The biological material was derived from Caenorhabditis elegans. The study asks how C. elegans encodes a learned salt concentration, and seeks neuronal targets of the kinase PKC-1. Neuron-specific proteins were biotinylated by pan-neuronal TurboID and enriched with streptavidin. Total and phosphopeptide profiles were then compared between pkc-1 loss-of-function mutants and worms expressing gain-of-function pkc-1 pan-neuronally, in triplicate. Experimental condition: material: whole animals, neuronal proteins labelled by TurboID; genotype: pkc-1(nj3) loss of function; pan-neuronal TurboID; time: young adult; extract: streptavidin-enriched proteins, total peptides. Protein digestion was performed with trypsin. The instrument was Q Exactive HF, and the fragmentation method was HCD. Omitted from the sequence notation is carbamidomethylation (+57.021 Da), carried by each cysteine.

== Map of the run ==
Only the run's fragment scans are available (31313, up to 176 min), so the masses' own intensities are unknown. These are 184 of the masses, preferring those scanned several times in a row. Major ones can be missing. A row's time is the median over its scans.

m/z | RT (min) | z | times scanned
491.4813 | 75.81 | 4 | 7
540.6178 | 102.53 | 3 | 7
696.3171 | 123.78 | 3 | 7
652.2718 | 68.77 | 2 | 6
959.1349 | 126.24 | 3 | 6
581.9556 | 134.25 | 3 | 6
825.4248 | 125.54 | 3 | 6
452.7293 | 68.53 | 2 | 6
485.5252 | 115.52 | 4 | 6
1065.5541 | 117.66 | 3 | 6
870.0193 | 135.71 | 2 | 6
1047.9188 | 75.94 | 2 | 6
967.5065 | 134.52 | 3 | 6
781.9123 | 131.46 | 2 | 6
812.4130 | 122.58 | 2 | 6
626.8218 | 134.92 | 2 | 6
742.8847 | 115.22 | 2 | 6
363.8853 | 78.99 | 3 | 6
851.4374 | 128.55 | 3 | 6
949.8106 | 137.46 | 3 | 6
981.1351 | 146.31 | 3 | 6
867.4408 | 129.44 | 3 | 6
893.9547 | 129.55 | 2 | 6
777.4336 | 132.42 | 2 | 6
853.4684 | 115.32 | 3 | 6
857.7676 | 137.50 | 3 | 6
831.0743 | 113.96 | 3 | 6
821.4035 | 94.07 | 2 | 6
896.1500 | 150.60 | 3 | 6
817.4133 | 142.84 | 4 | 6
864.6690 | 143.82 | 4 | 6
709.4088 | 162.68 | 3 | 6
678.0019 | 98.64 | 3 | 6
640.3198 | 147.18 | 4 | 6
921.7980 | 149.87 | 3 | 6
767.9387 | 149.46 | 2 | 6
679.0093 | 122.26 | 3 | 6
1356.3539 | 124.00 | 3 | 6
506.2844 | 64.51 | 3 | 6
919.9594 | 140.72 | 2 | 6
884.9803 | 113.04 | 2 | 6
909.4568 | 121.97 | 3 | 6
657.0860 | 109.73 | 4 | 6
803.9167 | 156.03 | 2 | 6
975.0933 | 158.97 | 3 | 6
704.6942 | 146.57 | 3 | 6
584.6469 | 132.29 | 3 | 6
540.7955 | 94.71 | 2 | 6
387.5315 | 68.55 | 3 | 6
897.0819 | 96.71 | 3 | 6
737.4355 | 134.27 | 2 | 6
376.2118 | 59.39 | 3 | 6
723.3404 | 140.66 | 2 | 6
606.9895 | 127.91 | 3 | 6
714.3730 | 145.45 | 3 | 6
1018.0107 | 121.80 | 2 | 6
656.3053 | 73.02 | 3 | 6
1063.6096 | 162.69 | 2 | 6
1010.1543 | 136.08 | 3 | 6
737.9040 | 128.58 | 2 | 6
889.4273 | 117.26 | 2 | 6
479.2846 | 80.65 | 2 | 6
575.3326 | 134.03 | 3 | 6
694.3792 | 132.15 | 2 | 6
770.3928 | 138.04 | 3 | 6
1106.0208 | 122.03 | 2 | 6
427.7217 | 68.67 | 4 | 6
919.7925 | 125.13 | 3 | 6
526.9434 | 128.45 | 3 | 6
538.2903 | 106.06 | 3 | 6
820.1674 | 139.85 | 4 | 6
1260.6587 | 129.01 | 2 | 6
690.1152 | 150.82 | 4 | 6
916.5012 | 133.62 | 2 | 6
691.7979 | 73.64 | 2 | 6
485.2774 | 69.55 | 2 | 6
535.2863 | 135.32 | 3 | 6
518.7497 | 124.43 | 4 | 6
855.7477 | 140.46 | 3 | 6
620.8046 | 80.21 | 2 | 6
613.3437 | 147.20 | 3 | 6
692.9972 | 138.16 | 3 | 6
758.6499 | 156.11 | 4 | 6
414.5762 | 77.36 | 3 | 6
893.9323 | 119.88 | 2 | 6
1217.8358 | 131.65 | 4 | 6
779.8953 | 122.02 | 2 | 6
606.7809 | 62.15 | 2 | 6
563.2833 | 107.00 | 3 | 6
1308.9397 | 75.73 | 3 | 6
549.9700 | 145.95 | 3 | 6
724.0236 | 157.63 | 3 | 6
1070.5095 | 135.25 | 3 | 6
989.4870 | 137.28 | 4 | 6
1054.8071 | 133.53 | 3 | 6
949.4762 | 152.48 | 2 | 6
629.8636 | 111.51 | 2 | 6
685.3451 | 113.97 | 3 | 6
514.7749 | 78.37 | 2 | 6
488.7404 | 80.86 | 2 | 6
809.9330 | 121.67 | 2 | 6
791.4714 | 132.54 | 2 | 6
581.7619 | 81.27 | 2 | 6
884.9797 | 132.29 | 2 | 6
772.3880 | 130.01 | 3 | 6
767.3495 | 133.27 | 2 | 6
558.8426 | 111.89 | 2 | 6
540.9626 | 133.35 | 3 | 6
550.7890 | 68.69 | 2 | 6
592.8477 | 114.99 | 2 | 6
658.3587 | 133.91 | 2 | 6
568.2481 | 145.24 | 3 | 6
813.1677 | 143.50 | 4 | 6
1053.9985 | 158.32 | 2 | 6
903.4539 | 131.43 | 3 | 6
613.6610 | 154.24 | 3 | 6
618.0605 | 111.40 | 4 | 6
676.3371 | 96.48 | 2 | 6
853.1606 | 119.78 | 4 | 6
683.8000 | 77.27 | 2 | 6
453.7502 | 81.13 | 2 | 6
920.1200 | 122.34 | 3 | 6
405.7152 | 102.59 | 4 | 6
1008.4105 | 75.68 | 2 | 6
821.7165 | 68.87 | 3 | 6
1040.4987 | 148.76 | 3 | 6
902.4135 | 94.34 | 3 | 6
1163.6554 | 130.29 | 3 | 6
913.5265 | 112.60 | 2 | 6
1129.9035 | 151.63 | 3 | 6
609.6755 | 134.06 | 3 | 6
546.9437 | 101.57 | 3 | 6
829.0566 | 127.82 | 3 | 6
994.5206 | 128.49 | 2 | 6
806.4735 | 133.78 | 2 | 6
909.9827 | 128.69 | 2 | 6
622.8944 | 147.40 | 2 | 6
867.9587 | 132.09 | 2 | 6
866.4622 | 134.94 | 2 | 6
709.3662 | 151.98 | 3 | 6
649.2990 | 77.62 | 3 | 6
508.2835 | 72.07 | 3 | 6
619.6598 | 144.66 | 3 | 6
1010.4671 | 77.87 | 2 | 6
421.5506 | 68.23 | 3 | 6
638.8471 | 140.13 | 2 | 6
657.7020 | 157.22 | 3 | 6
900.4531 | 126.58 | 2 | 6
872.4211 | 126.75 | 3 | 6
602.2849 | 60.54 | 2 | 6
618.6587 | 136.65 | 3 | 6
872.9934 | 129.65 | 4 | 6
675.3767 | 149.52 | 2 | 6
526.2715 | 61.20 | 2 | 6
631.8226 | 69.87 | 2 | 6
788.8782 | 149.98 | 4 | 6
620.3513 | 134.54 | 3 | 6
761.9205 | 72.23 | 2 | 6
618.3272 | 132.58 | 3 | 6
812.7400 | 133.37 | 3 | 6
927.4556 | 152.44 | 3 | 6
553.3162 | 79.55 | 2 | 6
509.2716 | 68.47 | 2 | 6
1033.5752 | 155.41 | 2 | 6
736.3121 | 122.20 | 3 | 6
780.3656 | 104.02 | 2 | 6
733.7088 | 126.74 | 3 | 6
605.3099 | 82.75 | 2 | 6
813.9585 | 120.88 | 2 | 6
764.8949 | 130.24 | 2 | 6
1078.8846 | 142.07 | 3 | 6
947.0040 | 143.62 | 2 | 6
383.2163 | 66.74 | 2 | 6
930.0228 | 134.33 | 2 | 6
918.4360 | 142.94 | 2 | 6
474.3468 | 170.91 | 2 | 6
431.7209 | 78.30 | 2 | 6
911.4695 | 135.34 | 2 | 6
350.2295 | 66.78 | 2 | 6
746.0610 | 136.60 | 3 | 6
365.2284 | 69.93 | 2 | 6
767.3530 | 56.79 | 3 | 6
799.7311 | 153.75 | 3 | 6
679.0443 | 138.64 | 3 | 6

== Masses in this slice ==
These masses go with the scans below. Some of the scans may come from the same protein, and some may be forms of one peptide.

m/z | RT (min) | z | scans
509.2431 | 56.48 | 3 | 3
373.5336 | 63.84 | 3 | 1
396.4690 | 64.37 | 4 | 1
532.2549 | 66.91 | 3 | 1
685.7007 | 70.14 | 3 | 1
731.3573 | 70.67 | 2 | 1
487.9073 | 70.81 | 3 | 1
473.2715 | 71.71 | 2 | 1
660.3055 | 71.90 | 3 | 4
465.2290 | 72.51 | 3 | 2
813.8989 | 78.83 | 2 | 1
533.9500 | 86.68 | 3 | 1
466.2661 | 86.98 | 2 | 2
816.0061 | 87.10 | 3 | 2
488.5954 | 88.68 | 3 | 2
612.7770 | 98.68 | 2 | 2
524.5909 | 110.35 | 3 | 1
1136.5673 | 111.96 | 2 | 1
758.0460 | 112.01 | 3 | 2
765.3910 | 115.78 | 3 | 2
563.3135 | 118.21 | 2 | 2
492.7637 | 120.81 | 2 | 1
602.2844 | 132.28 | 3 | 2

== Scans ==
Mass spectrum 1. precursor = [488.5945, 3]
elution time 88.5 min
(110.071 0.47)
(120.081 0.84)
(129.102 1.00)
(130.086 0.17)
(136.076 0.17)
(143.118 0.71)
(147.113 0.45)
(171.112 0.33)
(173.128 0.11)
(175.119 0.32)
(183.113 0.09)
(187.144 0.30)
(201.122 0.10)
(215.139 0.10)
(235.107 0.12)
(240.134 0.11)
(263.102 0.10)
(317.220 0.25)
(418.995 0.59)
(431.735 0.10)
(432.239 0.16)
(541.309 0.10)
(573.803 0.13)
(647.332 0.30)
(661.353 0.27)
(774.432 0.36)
Labelled peaks: {"F immonium": 120.081, "y1-H2O": 129.102, "y1-NH3": 130.086, "a2": 143.118, "y1": 147.113, "b2": 171.112, "LT-CO internal": 187.144, "LT internal": 215.139, "FD-CO internal": 235.107, "FD internal": 263.102, "y3": 317.220, "y4": 432.239, "y10(2+)": 573.803, "y11(2+)": 647.332, "y6": 661.353, "y7": 774.432}
Top hit: VAFDEKLTQDGLK - 99%
Protein: Protein disulfide-isomerase 2 (pdi-2, Q17770)

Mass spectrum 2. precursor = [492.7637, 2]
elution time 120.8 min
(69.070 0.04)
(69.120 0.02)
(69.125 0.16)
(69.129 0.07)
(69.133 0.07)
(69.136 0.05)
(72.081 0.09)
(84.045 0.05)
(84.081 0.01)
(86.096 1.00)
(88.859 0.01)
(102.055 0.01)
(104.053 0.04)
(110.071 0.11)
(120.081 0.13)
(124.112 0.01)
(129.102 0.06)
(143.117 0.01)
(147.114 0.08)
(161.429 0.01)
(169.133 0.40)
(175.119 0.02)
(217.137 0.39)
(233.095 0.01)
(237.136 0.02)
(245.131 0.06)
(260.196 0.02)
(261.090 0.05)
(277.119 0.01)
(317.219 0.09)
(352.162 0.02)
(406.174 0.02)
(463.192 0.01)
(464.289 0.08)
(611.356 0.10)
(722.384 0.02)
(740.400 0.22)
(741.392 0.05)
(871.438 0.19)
Labelled peaks: {"E-H2O immonium": 84.045, "K-NH3 immonium": 84.081, "L/I immonium": 86.096, "E immonium": 102.055, "M immonium": 104.053, "F immonium": 120.081, "y1-H2O": 129.102, "y1": 147.114, "a2": 217.137, "ME-CO internal": 233.095, "b2": 245.131, "y2": 260.196, "ME internal": 261.090, "EF internal": 277.119, "y3": 317.219, "y4": 464.289, "y5": 611.356, "y6-H2O": 722.384, "y6": 740.400, "y7": 871.438}
Top hit: IMEFFGLK - 99%
Protein: Protein disulfide-isomerase 2 (pdi-2, Q17770)

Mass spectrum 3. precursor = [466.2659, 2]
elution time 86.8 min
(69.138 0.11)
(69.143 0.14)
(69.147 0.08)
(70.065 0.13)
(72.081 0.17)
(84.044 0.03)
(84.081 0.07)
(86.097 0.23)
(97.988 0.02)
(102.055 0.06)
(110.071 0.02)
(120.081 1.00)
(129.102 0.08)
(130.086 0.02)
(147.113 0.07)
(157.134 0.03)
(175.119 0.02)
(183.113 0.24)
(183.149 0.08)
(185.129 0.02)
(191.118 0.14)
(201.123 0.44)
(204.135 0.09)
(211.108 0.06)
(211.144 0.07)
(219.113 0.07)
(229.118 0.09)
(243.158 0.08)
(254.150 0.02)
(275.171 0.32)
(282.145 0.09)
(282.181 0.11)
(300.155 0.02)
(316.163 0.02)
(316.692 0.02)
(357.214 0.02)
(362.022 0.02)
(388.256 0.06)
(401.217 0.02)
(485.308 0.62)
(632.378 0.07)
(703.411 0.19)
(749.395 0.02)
Labelled peaks: {"P immonium": 70.065, "V immonium": 72.081, "E-H2O immonium": 84.044, "K-NH3 immonium": 84.081, "L/I immonium": 86.097, "a1": 102.055, "F immonium": 120.081, "y1-H2O": 129.102, "y1-NH3": 130.086, "y1": 147.113, "IA-CO internal": 157.134, "PI-CO internal": 183.149, "IA internal": 185.129, "AF-CO internal": 191.118, "a2": 201.123, "y2": 204.135, "b2-H2O": 211.108, "PI internal": 211.144, "AF internal": 219.113, "b2": 229.118, "y5(2+)": 243.158, "y3": 275.171, "b3-H2O": 282.145, "PIA internal": 282.181, "b3": 300.155, "AFP internal": 316.163, "y6(2+)": 316.692, "y4": 388.256, "y5": 485.308, "y6": 632.378, "y7": 703.411}
Top hit: EVAFPIAGK - 99%
Protein: Acetyl-CoA hydrolase (acer-1, Q18599)

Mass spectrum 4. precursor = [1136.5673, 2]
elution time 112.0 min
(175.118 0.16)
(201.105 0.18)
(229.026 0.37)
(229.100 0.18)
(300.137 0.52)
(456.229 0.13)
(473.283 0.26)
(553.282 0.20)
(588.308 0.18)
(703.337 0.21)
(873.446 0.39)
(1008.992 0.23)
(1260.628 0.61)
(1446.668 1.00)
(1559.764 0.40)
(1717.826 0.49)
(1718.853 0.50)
Labelled peaks: {"y1": 175.118, "PM-CO internal": 201.105, "PM internal": 229.100, "PMA internal": 300.137, "y4": 473.283, "y5": 588.308, "y6": 703.337, "y8": 873.446, "y20(2+)": 1008.992, "y12": 1260.628, "y14": 1446.668, "y15": 1559.764, "y17": 1717.826}
Top hit: GVVPMAGTIGEGTTQGLDDLNAR - 90%
Protein: Fructose-bisphosphate aldolase 1 (aldo-1, P54216)

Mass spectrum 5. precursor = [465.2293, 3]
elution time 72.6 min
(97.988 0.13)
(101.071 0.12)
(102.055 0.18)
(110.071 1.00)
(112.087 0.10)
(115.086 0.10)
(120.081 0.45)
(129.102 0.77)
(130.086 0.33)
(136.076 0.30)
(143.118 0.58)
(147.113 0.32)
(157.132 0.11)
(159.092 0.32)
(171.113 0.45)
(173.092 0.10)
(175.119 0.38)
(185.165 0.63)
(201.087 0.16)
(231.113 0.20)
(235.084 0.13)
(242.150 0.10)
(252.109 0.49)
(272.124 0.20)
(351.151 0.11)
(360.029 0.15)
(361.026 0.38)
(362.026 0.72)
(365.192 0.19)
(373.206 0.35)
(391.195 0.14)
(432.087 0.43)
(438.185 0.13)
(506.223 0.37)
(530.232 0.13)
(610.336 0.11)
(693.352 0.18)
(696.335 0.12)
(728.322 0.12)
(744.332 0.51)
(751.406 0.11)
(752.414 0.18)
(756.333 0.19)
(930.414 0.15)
Labelled peaks: none made
Top hit: no peptide assigned

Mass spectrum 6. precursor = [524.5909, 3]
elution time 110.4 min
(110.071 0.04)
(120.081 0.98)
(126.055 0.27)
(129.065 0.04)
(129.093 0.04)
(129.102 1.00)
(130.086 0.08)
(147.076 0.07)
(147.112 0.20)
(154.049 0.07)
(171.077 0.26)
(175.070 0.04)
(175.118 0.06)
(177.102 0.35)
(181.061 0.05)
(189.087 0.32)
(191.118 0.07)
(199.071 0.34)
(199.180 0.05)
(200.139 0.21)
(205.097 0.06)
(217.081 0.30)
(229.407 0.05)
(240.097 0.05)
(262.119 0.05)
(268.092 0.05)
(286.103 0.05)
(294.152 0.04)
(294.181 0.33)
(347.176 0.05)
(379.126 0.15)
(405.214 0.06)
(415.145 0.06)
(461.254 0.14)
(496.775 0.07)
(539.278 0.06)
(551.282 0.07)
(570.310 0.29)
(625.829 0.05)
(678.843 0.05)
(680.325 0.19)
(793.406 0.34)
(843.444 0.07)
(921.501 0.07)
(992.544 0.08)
Labelled peaks: {"F immonium": 120.081, "y1-H2O": 129.102, "y1-NH3": 130.086, "SS-CO internal": 147.076, "y1": 147.112, "SS internal": 175.070, "a2": 189.087, "b2-H2O": 199.071, "AK internal": 200.139, "b2": 217.081, "b3-H2O": 286.103, "y2": 294.181, "y3-H2O": 405.214, "b4-H2O": 415.145, "y7(2+)": 461.254, "y8(2+)": 496.775, "y4": 551.282, "y9(2+)": 570.310, "y10-H2O(2+)": 625.829, "y5": 680.325, "y6": 793.406, "y7": 921.501, "y8": 992.544}
Top hit: ESSEFAKLEQEFK - 99%
Protein: Protein disulfide-isomerase 2 (pdi-2, Q17770)

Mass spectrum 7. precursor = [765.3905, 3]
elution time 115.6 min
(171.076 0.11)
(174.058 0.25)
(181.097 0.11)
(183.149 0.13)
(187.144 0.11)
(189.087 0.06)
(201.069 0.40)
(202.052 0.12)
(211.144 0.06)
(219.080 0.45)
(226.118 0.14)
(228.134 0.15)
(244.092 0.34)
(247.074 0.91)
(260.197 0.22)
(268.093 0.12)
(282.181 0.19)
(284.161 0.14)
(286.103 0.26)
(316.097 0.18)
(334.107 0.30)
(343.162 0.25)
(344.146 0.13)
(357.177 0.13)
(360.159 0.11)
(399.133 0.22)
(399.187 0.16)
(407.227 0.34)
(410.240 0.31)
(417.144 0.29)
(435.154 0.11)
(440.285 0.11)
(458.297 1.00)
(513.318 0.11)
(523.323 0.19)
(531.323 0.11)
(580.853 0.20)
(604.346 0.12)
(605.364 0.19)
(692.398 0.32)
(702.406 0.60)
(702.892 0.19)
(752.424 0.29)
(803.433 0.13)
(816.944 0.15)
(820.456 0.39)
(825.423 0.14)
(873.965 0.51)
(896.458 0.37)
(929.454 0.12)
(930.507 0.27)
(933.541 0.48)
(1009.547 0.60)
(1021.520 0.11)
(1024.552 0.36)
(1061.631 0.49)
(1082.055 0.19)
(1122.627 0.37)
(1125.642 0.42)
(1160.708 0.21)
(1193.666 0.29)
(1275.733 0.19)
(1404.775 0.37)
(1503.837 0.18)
Labelled peaks: {"ST-H2O internal": 171.076, "ST internal": 189.087, "a2": 219.080, "LN internal": 228.134, "NE internal": 244.092, "b2": 247.074, "y2": 260.197, "b3-H2O": 316.097, "b3": 334.107, "NEV internal": 343.162, "VED internal": 344.146, "LNE internal": 357.177, "b4-H2O": 417.144, "b4": 435.154, "y4-H2O": 440.285, "y4": 458.297, "y9(2+)": 531.323, "y10(2+)": 580.853, "y5": 605.364, "y6": 692.398, "y12(2+)": 702.892, "y13(2+)": 752.424, "y7-NH3": 803.433, "y14(2+)": 816.944, "y7": 820.456, "y15(2+)": 873.965, "y16(2+)": 930.507, "y8": 933.541, "y18(2+)": 1024.552, "y9": 1061.631, "y19(2+)": 1082.055, "y10": 1160.708, "y11": 1275.733, "y12": 1404.775, "y13": 1503.837}
Top hit: MDSTLNEVEDVKIQSFPTIK - 99%
Protein: Protein disulfide-isomerase 2 (pdi-2, Q17770)

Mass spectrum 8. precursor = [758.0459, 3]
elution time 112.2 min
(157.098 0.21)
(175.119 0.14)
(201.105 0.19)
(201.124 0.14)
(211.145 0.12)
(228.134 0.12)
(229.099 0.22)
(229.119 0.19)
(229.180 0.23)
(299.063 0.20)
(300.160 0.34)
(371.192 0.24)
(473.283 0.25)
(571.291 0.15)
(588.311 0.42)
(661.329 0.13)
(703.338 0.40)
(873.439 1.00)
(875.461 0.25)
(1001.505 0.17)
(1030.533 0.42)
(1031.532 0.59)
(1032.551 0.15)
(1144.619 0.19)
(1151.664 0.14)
The same neutral mass as scan 4, at another charge and at about the same time. Recurring here: scan 4's y1, y4, y5, y6 and y8.
Labelled peaks: {"b2": 157.098, "y1": 175.119, "PM-CO internal": 201.105, "LD-CO internal": 201.124, "LN internal": 228.134, "PM internal": 229.099, "LD internal": 229.119, "y4": 473.283, "PMAGTI internal": 571.291, "y5": 588.311, "y6": 703.338, "y8": 873.439, "y9": 1001.505}
Top hit: GVVPMAGTIGEGTTQGLDDLNAR - 90%
Protein: Fructose-bisphosphate aldolase 1 (aldo-1, P54216)

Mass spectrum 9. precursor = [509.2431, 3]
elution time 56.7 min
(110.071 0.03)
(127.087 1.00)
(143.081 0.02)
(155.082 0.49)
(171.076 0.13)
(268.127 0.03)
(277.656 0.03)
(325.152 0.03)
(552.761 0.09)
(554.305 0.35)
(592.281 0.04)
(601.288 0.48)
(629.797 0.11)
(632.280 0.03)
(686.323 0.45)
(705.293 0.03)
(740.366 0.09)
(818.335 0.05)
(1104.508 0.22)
Labelled peaks: none made
Top hit: unknown

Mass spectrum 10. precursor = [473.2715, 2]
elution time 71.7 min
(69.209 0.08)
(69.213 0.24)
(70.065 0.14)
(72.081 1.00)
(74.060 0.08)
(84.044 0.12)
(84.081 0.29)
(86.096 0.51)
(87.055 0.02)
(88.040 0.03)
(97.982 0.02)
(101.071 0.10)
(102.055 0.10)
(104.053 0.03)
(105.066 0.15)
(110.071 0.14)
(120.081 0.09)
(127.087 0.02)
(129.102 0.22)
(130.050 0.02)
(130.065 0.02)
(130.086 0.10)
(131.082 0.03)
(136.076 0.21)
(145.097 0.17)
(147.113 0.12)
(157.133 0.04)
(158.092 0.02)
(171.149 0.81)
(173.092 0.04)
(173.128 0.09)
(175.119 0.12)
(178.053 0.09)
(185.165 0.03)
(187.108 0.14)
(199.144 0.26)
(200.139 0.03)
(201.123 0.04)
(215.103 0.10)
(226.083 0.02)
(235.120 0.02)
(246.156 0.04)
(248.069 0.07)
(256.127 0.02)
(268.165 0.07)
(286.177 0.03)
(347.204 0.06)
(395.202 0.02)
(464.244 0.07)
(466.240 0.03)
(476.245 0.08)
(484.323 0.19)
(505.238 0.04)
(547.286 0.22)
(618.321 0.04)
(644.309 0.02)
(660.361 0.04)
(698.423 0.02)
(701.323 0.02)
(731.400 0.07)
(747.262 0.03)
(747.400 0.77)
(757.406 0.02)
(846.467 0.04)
Labelled peaks: {"V immonium": 72.081, "T immonium": 74.060, "E-H2O immonium": 84.044, "L/I immonium": 86.096, "E immonium": 102.055, "AT-CO internal": 145.097, "y1-NH3": 158.092, "a2": 171.149, "AT internal": 173.092, "SL-CO internal": 173.128, "y1": 175.119, "VS internal": 187.108, "b2": 199.144, "SL internal": 201.123, "b3-H2O": 268.165, "b3": 286.177, "y3": 347.204, "y4": 476.245, "y5": 547.286, "y6": 660.361, "y7": 747.400, "y8": 846.467}
Top hit: VVSLAEATR - 99%
Protein: Acetyl-CoA hydrolase (acer-1, Q18599)

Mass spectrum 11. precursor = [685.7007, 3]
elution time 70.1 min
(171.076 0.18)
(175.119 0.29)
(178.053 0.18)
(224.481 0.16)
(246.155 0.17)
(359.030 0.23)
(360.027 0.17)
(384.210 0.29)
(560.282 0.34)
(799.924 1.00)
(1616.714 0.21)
Labelled peaks: {"y1": 175.119, "y2": 246.155, "y8(2+)": 384.210, "y17(2+)": 799.924}
Top hit: SGAQLPQRPGAPGAPPAANAAR - 60%
Protein: Probable manganese-transporting ATPase catp-8 (catp-8, P90747), if the peptide is right

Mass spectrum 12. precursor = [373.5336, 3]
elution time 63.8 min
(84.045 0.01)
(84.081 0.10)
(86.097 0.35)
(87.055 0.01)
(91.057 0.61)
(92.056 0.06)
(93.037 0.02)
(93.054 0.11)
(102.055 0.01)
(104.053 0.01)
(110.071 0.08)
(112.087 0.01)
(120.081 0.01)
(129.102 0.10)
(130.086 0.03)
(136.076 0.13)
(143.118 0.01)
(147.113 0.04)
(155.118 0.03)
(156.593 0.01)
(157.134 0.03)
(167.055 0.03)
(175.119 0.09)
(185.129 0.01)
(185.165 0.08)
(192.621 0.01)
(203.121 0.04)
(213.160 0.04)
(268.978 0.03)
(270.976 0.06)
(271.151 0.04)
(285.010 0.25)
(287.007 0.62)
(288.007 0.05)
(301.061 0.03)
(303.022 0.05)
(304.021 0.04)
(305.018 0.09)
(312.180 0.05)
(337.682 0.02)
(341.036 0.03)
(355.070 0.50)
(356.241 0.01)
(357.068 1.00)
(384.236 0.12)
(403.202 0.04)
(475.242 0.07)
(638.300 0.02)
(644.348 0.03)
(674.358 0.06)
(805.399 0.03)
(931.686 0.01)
Labelled peaks: {"L/I immonium": 86.097, "a1": 87.055, "H immonium": 110.071, "R-NH3 immonium": 112.087, "Y immonium": 136.076, "y2(2+)": 156.593, "y1": 175.119, "b3(2+)": 192.621, "b2": 271.151, "y2": 312.180, "a3": 356.241, "b3": 384.236, "y3": 475.242, "y4": 638.300, "b5": 644.348}
Top hit: NRLPYYHR - 99%
Protein: NADH dehydrogenase [ubiquinone] 1 beta subcomplex subunit 10 (ndub-10, Q93831)

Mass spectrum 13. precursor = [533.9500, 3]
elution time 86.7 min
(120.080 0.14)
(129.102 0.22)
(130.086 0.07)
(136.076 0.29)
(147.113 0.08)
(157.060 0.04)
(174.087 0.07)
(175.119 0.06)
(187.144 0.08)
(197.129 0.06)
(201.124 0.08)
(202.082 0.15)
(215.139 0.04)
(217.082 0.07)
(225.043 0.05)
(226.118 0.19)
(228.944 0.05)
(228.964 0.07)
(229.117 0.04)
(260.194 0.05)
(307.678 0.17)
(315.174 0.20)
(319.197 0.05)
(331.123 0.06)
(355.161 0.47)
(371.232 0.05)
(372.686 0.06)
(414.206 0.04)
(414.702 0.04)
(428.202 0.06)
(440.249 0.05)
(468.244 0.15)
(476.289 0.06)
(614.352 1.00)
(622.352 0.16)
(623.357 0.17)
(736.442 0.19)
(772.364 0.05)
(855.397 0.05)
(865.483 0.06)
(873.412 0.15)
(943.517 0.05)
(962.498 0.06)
Labelled peaks: {"y1-H2O": 129.102, "y1-NH3": 130.086, "Y immonium": 136.076, "y1": 147.113, "y2": 260.194, "y5(2+)": 307.678, "PQE internal": 355.161, "y3-H2O": 371.232, "b7-H2O(2+)": 428.202, "TIPQ internal": 440.249, "IPQE internal": 468.244, "y5": 614.352, "b6": 772.364, "b7-H2O": 855.397, "b7": 873.412, "y8": 943.517}
Top hit: HKDYIDTIPQEIK - 99%
Protein: 3'(2'),5'-bisphosphate nucleotidase 1 (bpnt-1, Q23493)

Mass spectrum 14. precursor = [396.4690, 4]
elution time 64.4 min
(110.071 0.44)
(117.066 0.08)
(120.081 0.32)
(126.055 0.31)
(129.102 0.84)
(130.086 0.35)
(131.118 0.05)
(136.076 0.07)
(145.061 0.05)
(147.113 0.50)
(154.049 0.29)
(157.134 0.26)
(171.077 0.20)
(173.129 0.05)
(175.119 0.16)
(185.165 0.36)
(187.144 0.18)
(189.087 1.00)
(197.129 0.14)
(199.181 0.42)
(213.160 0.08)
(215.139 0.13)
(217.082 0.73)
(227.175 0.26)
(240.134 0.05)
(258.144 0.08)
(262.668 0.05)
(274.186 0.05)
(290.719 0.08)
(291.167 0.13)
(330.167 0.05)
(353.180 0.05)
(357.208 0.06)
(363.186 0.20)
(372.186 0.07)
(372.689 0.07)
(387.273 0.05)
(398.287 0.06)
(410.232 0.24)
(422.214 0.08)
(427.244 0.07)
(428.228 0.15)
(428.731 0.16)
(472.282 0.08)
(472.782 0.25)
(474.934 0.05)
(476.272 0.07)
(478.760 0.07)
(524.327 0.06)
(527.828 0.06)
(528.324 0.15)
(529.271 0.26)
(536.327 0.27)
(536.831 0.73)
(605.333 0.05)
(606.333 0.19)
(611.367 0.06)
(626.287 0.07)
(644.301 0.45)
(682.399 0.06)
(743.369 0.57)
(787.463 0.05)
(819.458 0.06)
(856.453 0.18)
Labelled peaks: {"H immonium": 110.071, "a2": 117.066, "b2": 145.061, "y1": 175.119, "y4(2+)": 262.668, "y2": 274.186, "y9(3+)": 357.208, "y3": 387.273, "y7(2+)": 410.232, "y8(2+)": 478.760, "y4": 524.327, "y5": 611.367, "y6": 682.399, "y7": 819.458}
Top hit: GSQLQIHHASHLVR - 90%
Protein: K Homology domain-containing protein (fubl-2, Q23487)

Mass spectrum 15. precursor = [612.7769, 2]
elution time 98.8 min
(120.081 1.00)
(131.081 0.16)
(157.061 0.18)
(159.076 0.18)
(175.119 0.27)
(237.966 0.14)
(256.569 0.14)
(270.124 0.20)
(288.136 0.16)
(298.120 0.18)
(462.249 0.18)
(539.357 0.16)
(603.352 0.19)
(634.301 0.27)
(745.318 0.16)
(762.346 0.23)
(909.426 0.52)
Labelled peaks: {"F immonium": 120.081, "y1": 175.119, "a2": 288.136, "b2-H2O": 298.120, "y4": 462.249, "y6": 634.301, "y8": 909.426}
Top hit: EWFQGDGMVR - 99%
Protein: Major sperm protein 49 (msp-49, Q18461) (or a close relative)

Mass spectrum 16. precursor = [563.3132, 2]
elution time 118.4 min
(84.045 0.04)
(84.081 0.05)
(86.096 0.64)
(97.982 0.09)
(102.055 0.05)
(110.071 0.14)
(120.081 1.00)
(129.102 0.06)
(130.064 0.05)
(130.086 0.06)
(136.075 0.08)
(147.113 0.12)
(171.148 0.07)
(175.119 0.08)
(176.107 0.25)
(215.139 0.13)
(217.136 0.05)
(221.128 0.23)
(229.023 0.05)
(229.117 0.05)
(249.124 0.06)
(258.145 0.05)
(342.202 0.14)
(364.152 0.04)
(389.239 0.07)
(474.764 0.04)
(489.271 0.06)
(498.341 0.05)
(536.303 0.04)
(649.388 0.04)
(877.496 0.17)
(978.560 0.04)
Labelled peaks: {"E-H2O immonium": 84.045, "K-NH3 immonium": 84.081, "L/I immonium": 86.096, "E immonium": 102.055, "F immonium": 120.081, "y1-H2O": 129.102, "y1-NH3": 130.086, "y1": 147.113, "a2": 221.128, "DI internal": 229.117, "b2": 249.124, "y2-H2O": 258.145, "DIL internal": 342.202, "b3": 364.152, "y3": 389.239, "DILF internal": 489.271, "y4": 536.303, "y5": 649.388, "y7": 877.496, "y8": 978.560}
Top hit: FTDILFIEK - 99%
Protein: Tr-type G domain-containing protein (eftu-2, Q23463)

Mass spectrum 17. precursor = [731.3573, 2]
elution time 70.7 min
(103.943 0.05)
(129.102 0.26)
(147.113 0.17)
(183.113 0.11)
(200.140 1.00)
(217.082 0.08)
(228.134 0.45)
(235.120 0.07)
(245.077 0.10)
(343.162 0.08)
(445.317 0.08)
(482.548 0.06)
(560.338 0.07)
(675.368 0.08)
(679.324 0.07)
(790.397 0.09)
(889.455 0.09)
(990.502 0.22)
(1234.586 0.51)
Labelled peaks: {"y1-H2O": 129.102, "y1": 147.113, "a2": 200.140, "DE-CO internal": 217.082, "b2": 228.134, "DE internal": 245.077, "b3": 343.162, "y4": 445.317, "y5": 560.338, "y6": 675.368, "y7": 790.397, "y8": 889.455, "y9": 990.502, "y11": 1234.586}
Top hit: NLDETVDDDGLKK - 99%
Protein: Polyadenylate-binding protein (pab-1, Q9U302)

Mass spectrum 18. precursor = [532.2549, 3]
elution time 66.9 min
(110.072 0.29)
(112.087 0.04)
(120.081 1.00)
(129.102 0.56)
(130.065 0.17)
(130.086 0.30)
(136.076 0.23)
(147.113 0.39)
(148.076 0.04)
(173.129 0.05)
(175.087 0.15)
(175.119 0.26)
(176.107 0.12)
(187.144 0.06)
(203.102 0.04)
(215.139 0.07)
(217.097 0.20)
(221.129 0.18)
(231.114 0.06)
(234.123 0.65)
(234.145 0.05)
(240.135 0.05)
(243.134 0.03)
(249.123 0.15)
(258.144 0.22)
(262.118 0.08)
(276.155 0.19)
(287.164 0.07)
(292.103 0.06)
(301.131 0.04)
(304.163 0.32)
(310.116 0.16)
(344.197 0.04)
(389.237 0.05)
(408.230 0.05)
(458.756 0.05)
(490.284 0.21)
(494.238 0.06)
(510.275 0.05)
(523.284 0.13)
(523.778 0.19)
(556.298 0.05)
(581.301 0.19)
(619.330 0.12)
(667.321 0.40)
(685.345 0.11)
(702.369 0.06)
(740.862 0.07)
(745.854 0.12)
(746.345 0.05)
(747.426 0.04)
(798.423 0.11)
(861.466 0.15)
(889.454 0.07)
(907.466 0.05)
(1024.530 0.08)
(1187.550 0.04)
Labelled peaks: {"H immonium": 110.072, "F immonium": 120.081, "y1-H2O": 129.102, "y1-NH3": 130.086, "Y immonium": 136.076, "y1": 147.113, "TL-CO internal": 187.144, "TL internal": 215.139, "a2": 234.123, "LE internal": 243.134, "y2-H2O": 258.144, "b2": 262.118, "y2": 276.155, "b3-H2O": 301.131, "GDH internal": 310.116, "y3": 389.237, "y4": 490.284, "y12(3+)": 494.238, "y9(2+)": 581.301, "y5": 619.330, "y11(2+)": 667.321, "y12(2+)": 740.862, "y6": 747.426, "y7": 861.466, "y8": 1024.530}
Top hit: NFGDHYNKETLEK - 99%
Protein: Polyadenylate-binding protein (pab-1, Q9U302)

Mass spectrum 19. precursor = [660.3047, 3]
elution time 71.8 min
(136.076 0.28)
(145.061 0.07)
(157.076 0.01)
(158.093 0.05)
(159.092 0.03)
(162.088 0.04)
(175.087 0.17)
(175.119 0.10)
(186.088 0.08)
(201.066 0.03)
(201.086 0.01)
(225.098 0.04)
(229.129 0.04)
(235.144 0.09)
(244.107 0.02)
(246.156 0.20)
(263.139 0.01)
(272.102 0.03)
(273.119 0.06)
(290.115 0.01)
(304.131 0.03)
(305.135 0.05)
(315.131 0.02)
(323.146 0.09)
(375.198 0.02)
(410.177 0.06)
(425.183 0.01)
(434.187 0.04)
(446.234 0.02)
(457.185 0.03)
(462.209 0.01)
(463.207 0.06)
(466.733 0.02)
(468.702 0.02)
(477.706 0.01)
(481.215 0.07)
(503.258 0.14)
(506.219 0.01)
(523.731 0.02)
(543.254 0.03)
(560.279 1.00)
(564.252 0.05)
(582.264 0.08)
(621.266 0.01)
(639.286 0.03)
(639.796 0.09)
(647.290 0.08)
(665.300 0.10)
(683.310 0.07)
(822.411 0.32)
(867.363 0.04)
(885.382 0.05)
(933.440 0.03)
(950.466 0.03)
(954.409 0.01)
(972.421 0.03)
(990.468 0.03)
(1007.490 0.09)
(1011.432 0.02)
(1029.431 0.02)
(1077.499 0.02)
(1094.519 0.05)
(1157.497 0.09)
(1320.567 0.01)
Labelled peaks: none made
Top hit: no reliable match

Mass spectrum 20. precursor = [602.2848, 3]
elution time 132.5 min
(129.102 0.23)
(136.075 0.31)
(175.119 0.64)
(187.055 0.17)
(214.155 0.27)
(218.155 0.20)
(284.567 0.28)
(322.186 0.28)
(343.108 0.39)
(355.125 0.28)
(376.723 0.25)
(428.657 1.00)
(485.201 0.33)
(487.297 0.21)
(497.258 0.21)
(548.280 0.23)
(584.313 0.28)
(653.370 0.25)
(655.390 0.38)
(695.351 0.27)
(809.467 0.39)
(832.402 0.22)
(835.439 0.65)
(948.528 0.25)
Labelled peaks: none made
Top hit: none found

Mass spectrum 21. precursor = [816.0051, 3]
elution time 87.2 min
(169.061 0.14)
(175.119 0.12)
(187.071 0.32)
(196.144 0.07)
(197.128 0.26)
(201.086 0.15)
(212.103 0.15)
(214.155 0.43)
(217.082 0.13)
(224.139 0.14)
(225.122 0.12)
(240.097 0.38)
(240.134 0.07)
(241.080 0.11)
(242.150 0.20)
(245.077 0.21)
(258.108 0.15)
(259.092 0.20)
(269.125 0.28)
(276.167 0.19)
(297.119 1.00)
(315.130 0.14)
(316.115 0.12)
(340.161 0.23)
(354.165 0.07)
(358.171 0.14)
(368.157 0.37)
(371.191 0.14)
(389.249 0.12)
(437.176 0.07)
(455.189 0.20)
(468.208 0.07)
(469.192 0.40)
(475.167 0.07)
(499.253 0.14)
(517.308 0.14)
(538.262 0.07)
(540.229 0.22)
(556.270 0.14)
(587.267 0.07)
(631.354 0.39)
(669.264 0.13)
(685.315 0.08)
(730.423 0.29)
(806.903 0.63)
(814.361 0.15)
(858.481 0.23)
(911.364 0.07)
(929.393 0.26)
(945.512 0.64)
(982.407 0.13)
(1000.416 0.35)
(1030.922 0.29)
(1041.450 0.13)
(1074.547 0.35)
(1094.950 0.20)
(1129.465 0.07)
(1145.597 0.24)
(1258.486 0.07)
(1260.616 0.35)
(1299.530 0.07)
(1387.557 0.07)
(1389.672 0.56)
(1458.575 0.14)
Labelled peaks: {"b2-H2O": 169.061, "b2": 187.071, "b3-H2O": 240.097, "b3": 258.108, "b4-H2O": 297.119, "b4": 315.130, "EAD internal": 316.115, "b5-H2O": 368.157, "b6-H2O": 455.189, "SEEE internal": 475.167, "y4": 499.253, "y5-H2O": 538.262, "y5": 556.270, "y6": 685.315, "y7": 814.361, "y8-H2O": 911.364, "y8": 929.393, "y9-H2O": 982.407, "y9": 1000.416, "y18(2+)": 1030.922, "b11-H2O": 1041.450, "y20(2+)": 1094.950, "y10": 1129.465, "y11": 1258.486, "b13-H2O": 1299.530, "y12": 1387.557, "y13": 1458.575}
Top hit: EGAGASEEEKAEEEADEEGHTEL - 99%
Protein: Protein disulfide-isomerase 2 (pdi-2, Q17770)

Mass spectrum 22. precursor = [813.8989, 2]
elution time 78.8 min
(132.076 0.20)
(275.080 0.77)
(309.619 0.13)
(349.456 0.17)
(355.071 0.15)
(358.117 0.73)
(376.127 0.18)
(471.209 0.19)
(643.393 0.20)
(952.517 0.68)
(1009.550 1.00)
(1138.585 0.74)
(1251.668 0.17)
Labelled peaks: {"b2": 275.080, "b3-H2O": 358.117, "b3": 376.127, "b4-H2O": 471.209, "y6": 643.393, "y9": 952.517, "y10": 1009.550, "y11": 1138.585, "y12": 1251.668}
Top hit: NCTIEGPPDQVAVAR - 90%
Protein: K Homology domain-containing protein (fubl-2, Q23487)

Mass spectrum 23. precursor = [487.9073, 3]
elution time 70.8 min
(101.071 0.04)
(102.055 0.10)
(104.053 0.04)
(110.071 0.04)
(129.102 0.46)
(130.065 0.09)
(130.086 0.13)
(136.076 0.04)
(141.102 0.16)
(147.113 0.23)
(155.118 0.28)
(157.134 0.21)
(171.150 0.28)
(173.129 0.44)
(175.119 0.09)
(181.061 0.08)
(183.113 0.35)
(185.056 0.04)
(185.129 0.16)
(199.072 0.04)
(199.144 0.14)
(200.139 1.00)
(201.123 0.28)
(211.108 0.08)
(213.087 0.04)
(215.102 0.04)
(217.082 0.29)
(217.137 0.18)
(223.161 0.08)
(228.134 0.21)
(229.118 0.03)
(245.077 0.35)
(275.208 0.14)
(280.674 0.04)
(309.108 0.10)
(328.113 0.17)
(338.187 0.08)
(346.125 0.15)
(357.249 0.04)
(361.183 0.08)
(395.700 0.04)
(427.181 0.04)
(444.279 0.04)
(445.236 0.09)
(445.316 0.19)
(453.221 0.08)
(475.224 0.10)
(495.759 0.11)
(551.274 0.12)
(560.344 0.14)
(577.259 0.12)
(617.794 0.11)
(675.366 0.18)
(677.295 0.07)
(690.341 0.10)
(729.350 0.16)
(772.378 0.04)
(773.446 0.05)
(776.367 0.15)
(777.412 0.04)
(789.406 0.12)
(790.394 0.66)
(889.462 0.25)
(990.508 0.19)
The same neutral mass as scan 17, in a different charge state and at about the same time. The peaks in common include scan 17's b2, y1, y4, y5, y6, y7, y8 and y9.
Labelled peaks: {"E immonium": 102.055, "y1-H2O": 129.102, "y1-NH3": 130.086, "y1": 147.113, "TV-CO internal": 173.129, "TV-H2O internal": 183.113, "a2": 200.139, "TV internal": 201.123, "b2-NH3": 211.108, "VD internal": 215.102, "DE-CO internal": 217.082, "y4(2+)": 223.161, "b2": 228.134, "LD internal": 229.118, "DE internal": 245.077, "y2": 275.208, "y5(2+)": 280.674, "DET-H2O internal": 328.113, "y6(2+)": 338.187, "DET internal": 346.125, "y7(2+)": 395.700, "y8(2+)": 445.236, "y4": 445.316, "y9(2+)": 495.759, "y10-H2O(2+)": 551.274, "y5": 560.344, "y11(2+)": 617.794, "y6": 675.366, "y7-H2O": 772.378, "y7": 790.394, "y8": 889.462, "y9": 990.508}
Top hit: NLDETVDDDGLKK - 99%
Protein: Polyadenylate-binding protein (pab-1, Q9U302)

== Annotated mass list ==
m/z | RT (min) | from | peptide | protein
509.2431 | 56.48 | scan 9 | unassigned | -
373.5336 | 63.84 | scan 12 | NRLPYYHR | ndub-10
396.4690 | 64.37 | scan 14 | GSQLQIHHASHLVR | fubl-2
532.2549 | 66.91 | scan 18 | NFGDHYNKETLEK | pab-1
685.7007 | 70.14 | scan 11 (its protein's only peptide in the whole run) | SGAQLPQRPGAPGAPPAANAAR (uncertain) | catp-8, if the peptide is right (rests on one peptide)
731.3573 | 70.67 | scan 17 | NLDETVDDDGLKK | pab-1
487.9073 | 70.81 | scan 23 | NLDETVDDDGLKK | pab-1
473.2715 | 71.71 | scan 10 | VVSLAEATR | acer-1
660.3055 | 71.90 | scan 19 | unassigned | -
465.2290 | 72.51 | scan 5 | unassigned | -
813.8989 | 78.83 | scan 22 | NCTIEGPPDQVAVAR | fubl-2
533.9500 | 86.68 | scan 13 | HKDYIDTIPQEIK | bpnt-1
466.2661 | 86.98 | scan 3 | EVAFPIAGK | acer-1
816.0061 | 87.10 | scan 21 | EGAGASEEEKAEEEADEEGHTEL | pdi-2
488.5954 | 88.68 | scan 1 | VAFDEKLTQDGLK | pdi-2
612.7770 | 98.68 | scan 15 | EWFQGDGMVR | msp-49 (or a close relative)
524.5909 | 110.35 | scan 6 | ESSEFAKLEQEFK | pdi-2
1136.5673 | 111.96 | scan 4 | GVVPMAGTIGEGTTQGLDDLNAR | aldo-1
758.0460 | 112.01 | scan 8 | GVVPMAGTIGEGTTQGLDDLNAR | aldo-1
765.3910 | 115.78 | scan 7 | MDSTLNEVEDVKIQSFPTIK | pdi-2
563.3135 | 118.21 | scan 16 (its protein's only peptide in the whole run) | FTDILFIEK | eftu-2 (rests on one peptide)
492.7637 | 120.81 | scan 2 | IMEFFGLK | pdi-2
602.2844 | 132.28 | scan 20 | unassigned | -

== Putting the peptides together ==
- Scans 1, 2, 6, 7 and 21: 5 peptides of Protein disulfide-isomerase 2 (pdi-2, Q17770). These scans cover residues 210-222, 260-272, 297-304, 421-440 and 471-493 of its 493 residues.
- Scans 3 and 10: 2 peptides of Acetyl-CoA hydrolase (acer-1, Q18599). These scans cover residues 28-36 and 40-48 of its 471 residues.
- Scans 14 and 22: 2 peptides of K Homology domain-containing protein (fubl-2, Q23487). These scans cover residues 101-115 and 385-398 of its 557 residues.
- Scans 17, 18 and 23: 2 peptides of Polyadenylate-binding protein (pab-1, Q9U302). These scans cover residues 219-231 and 323-335 of its 646 residues.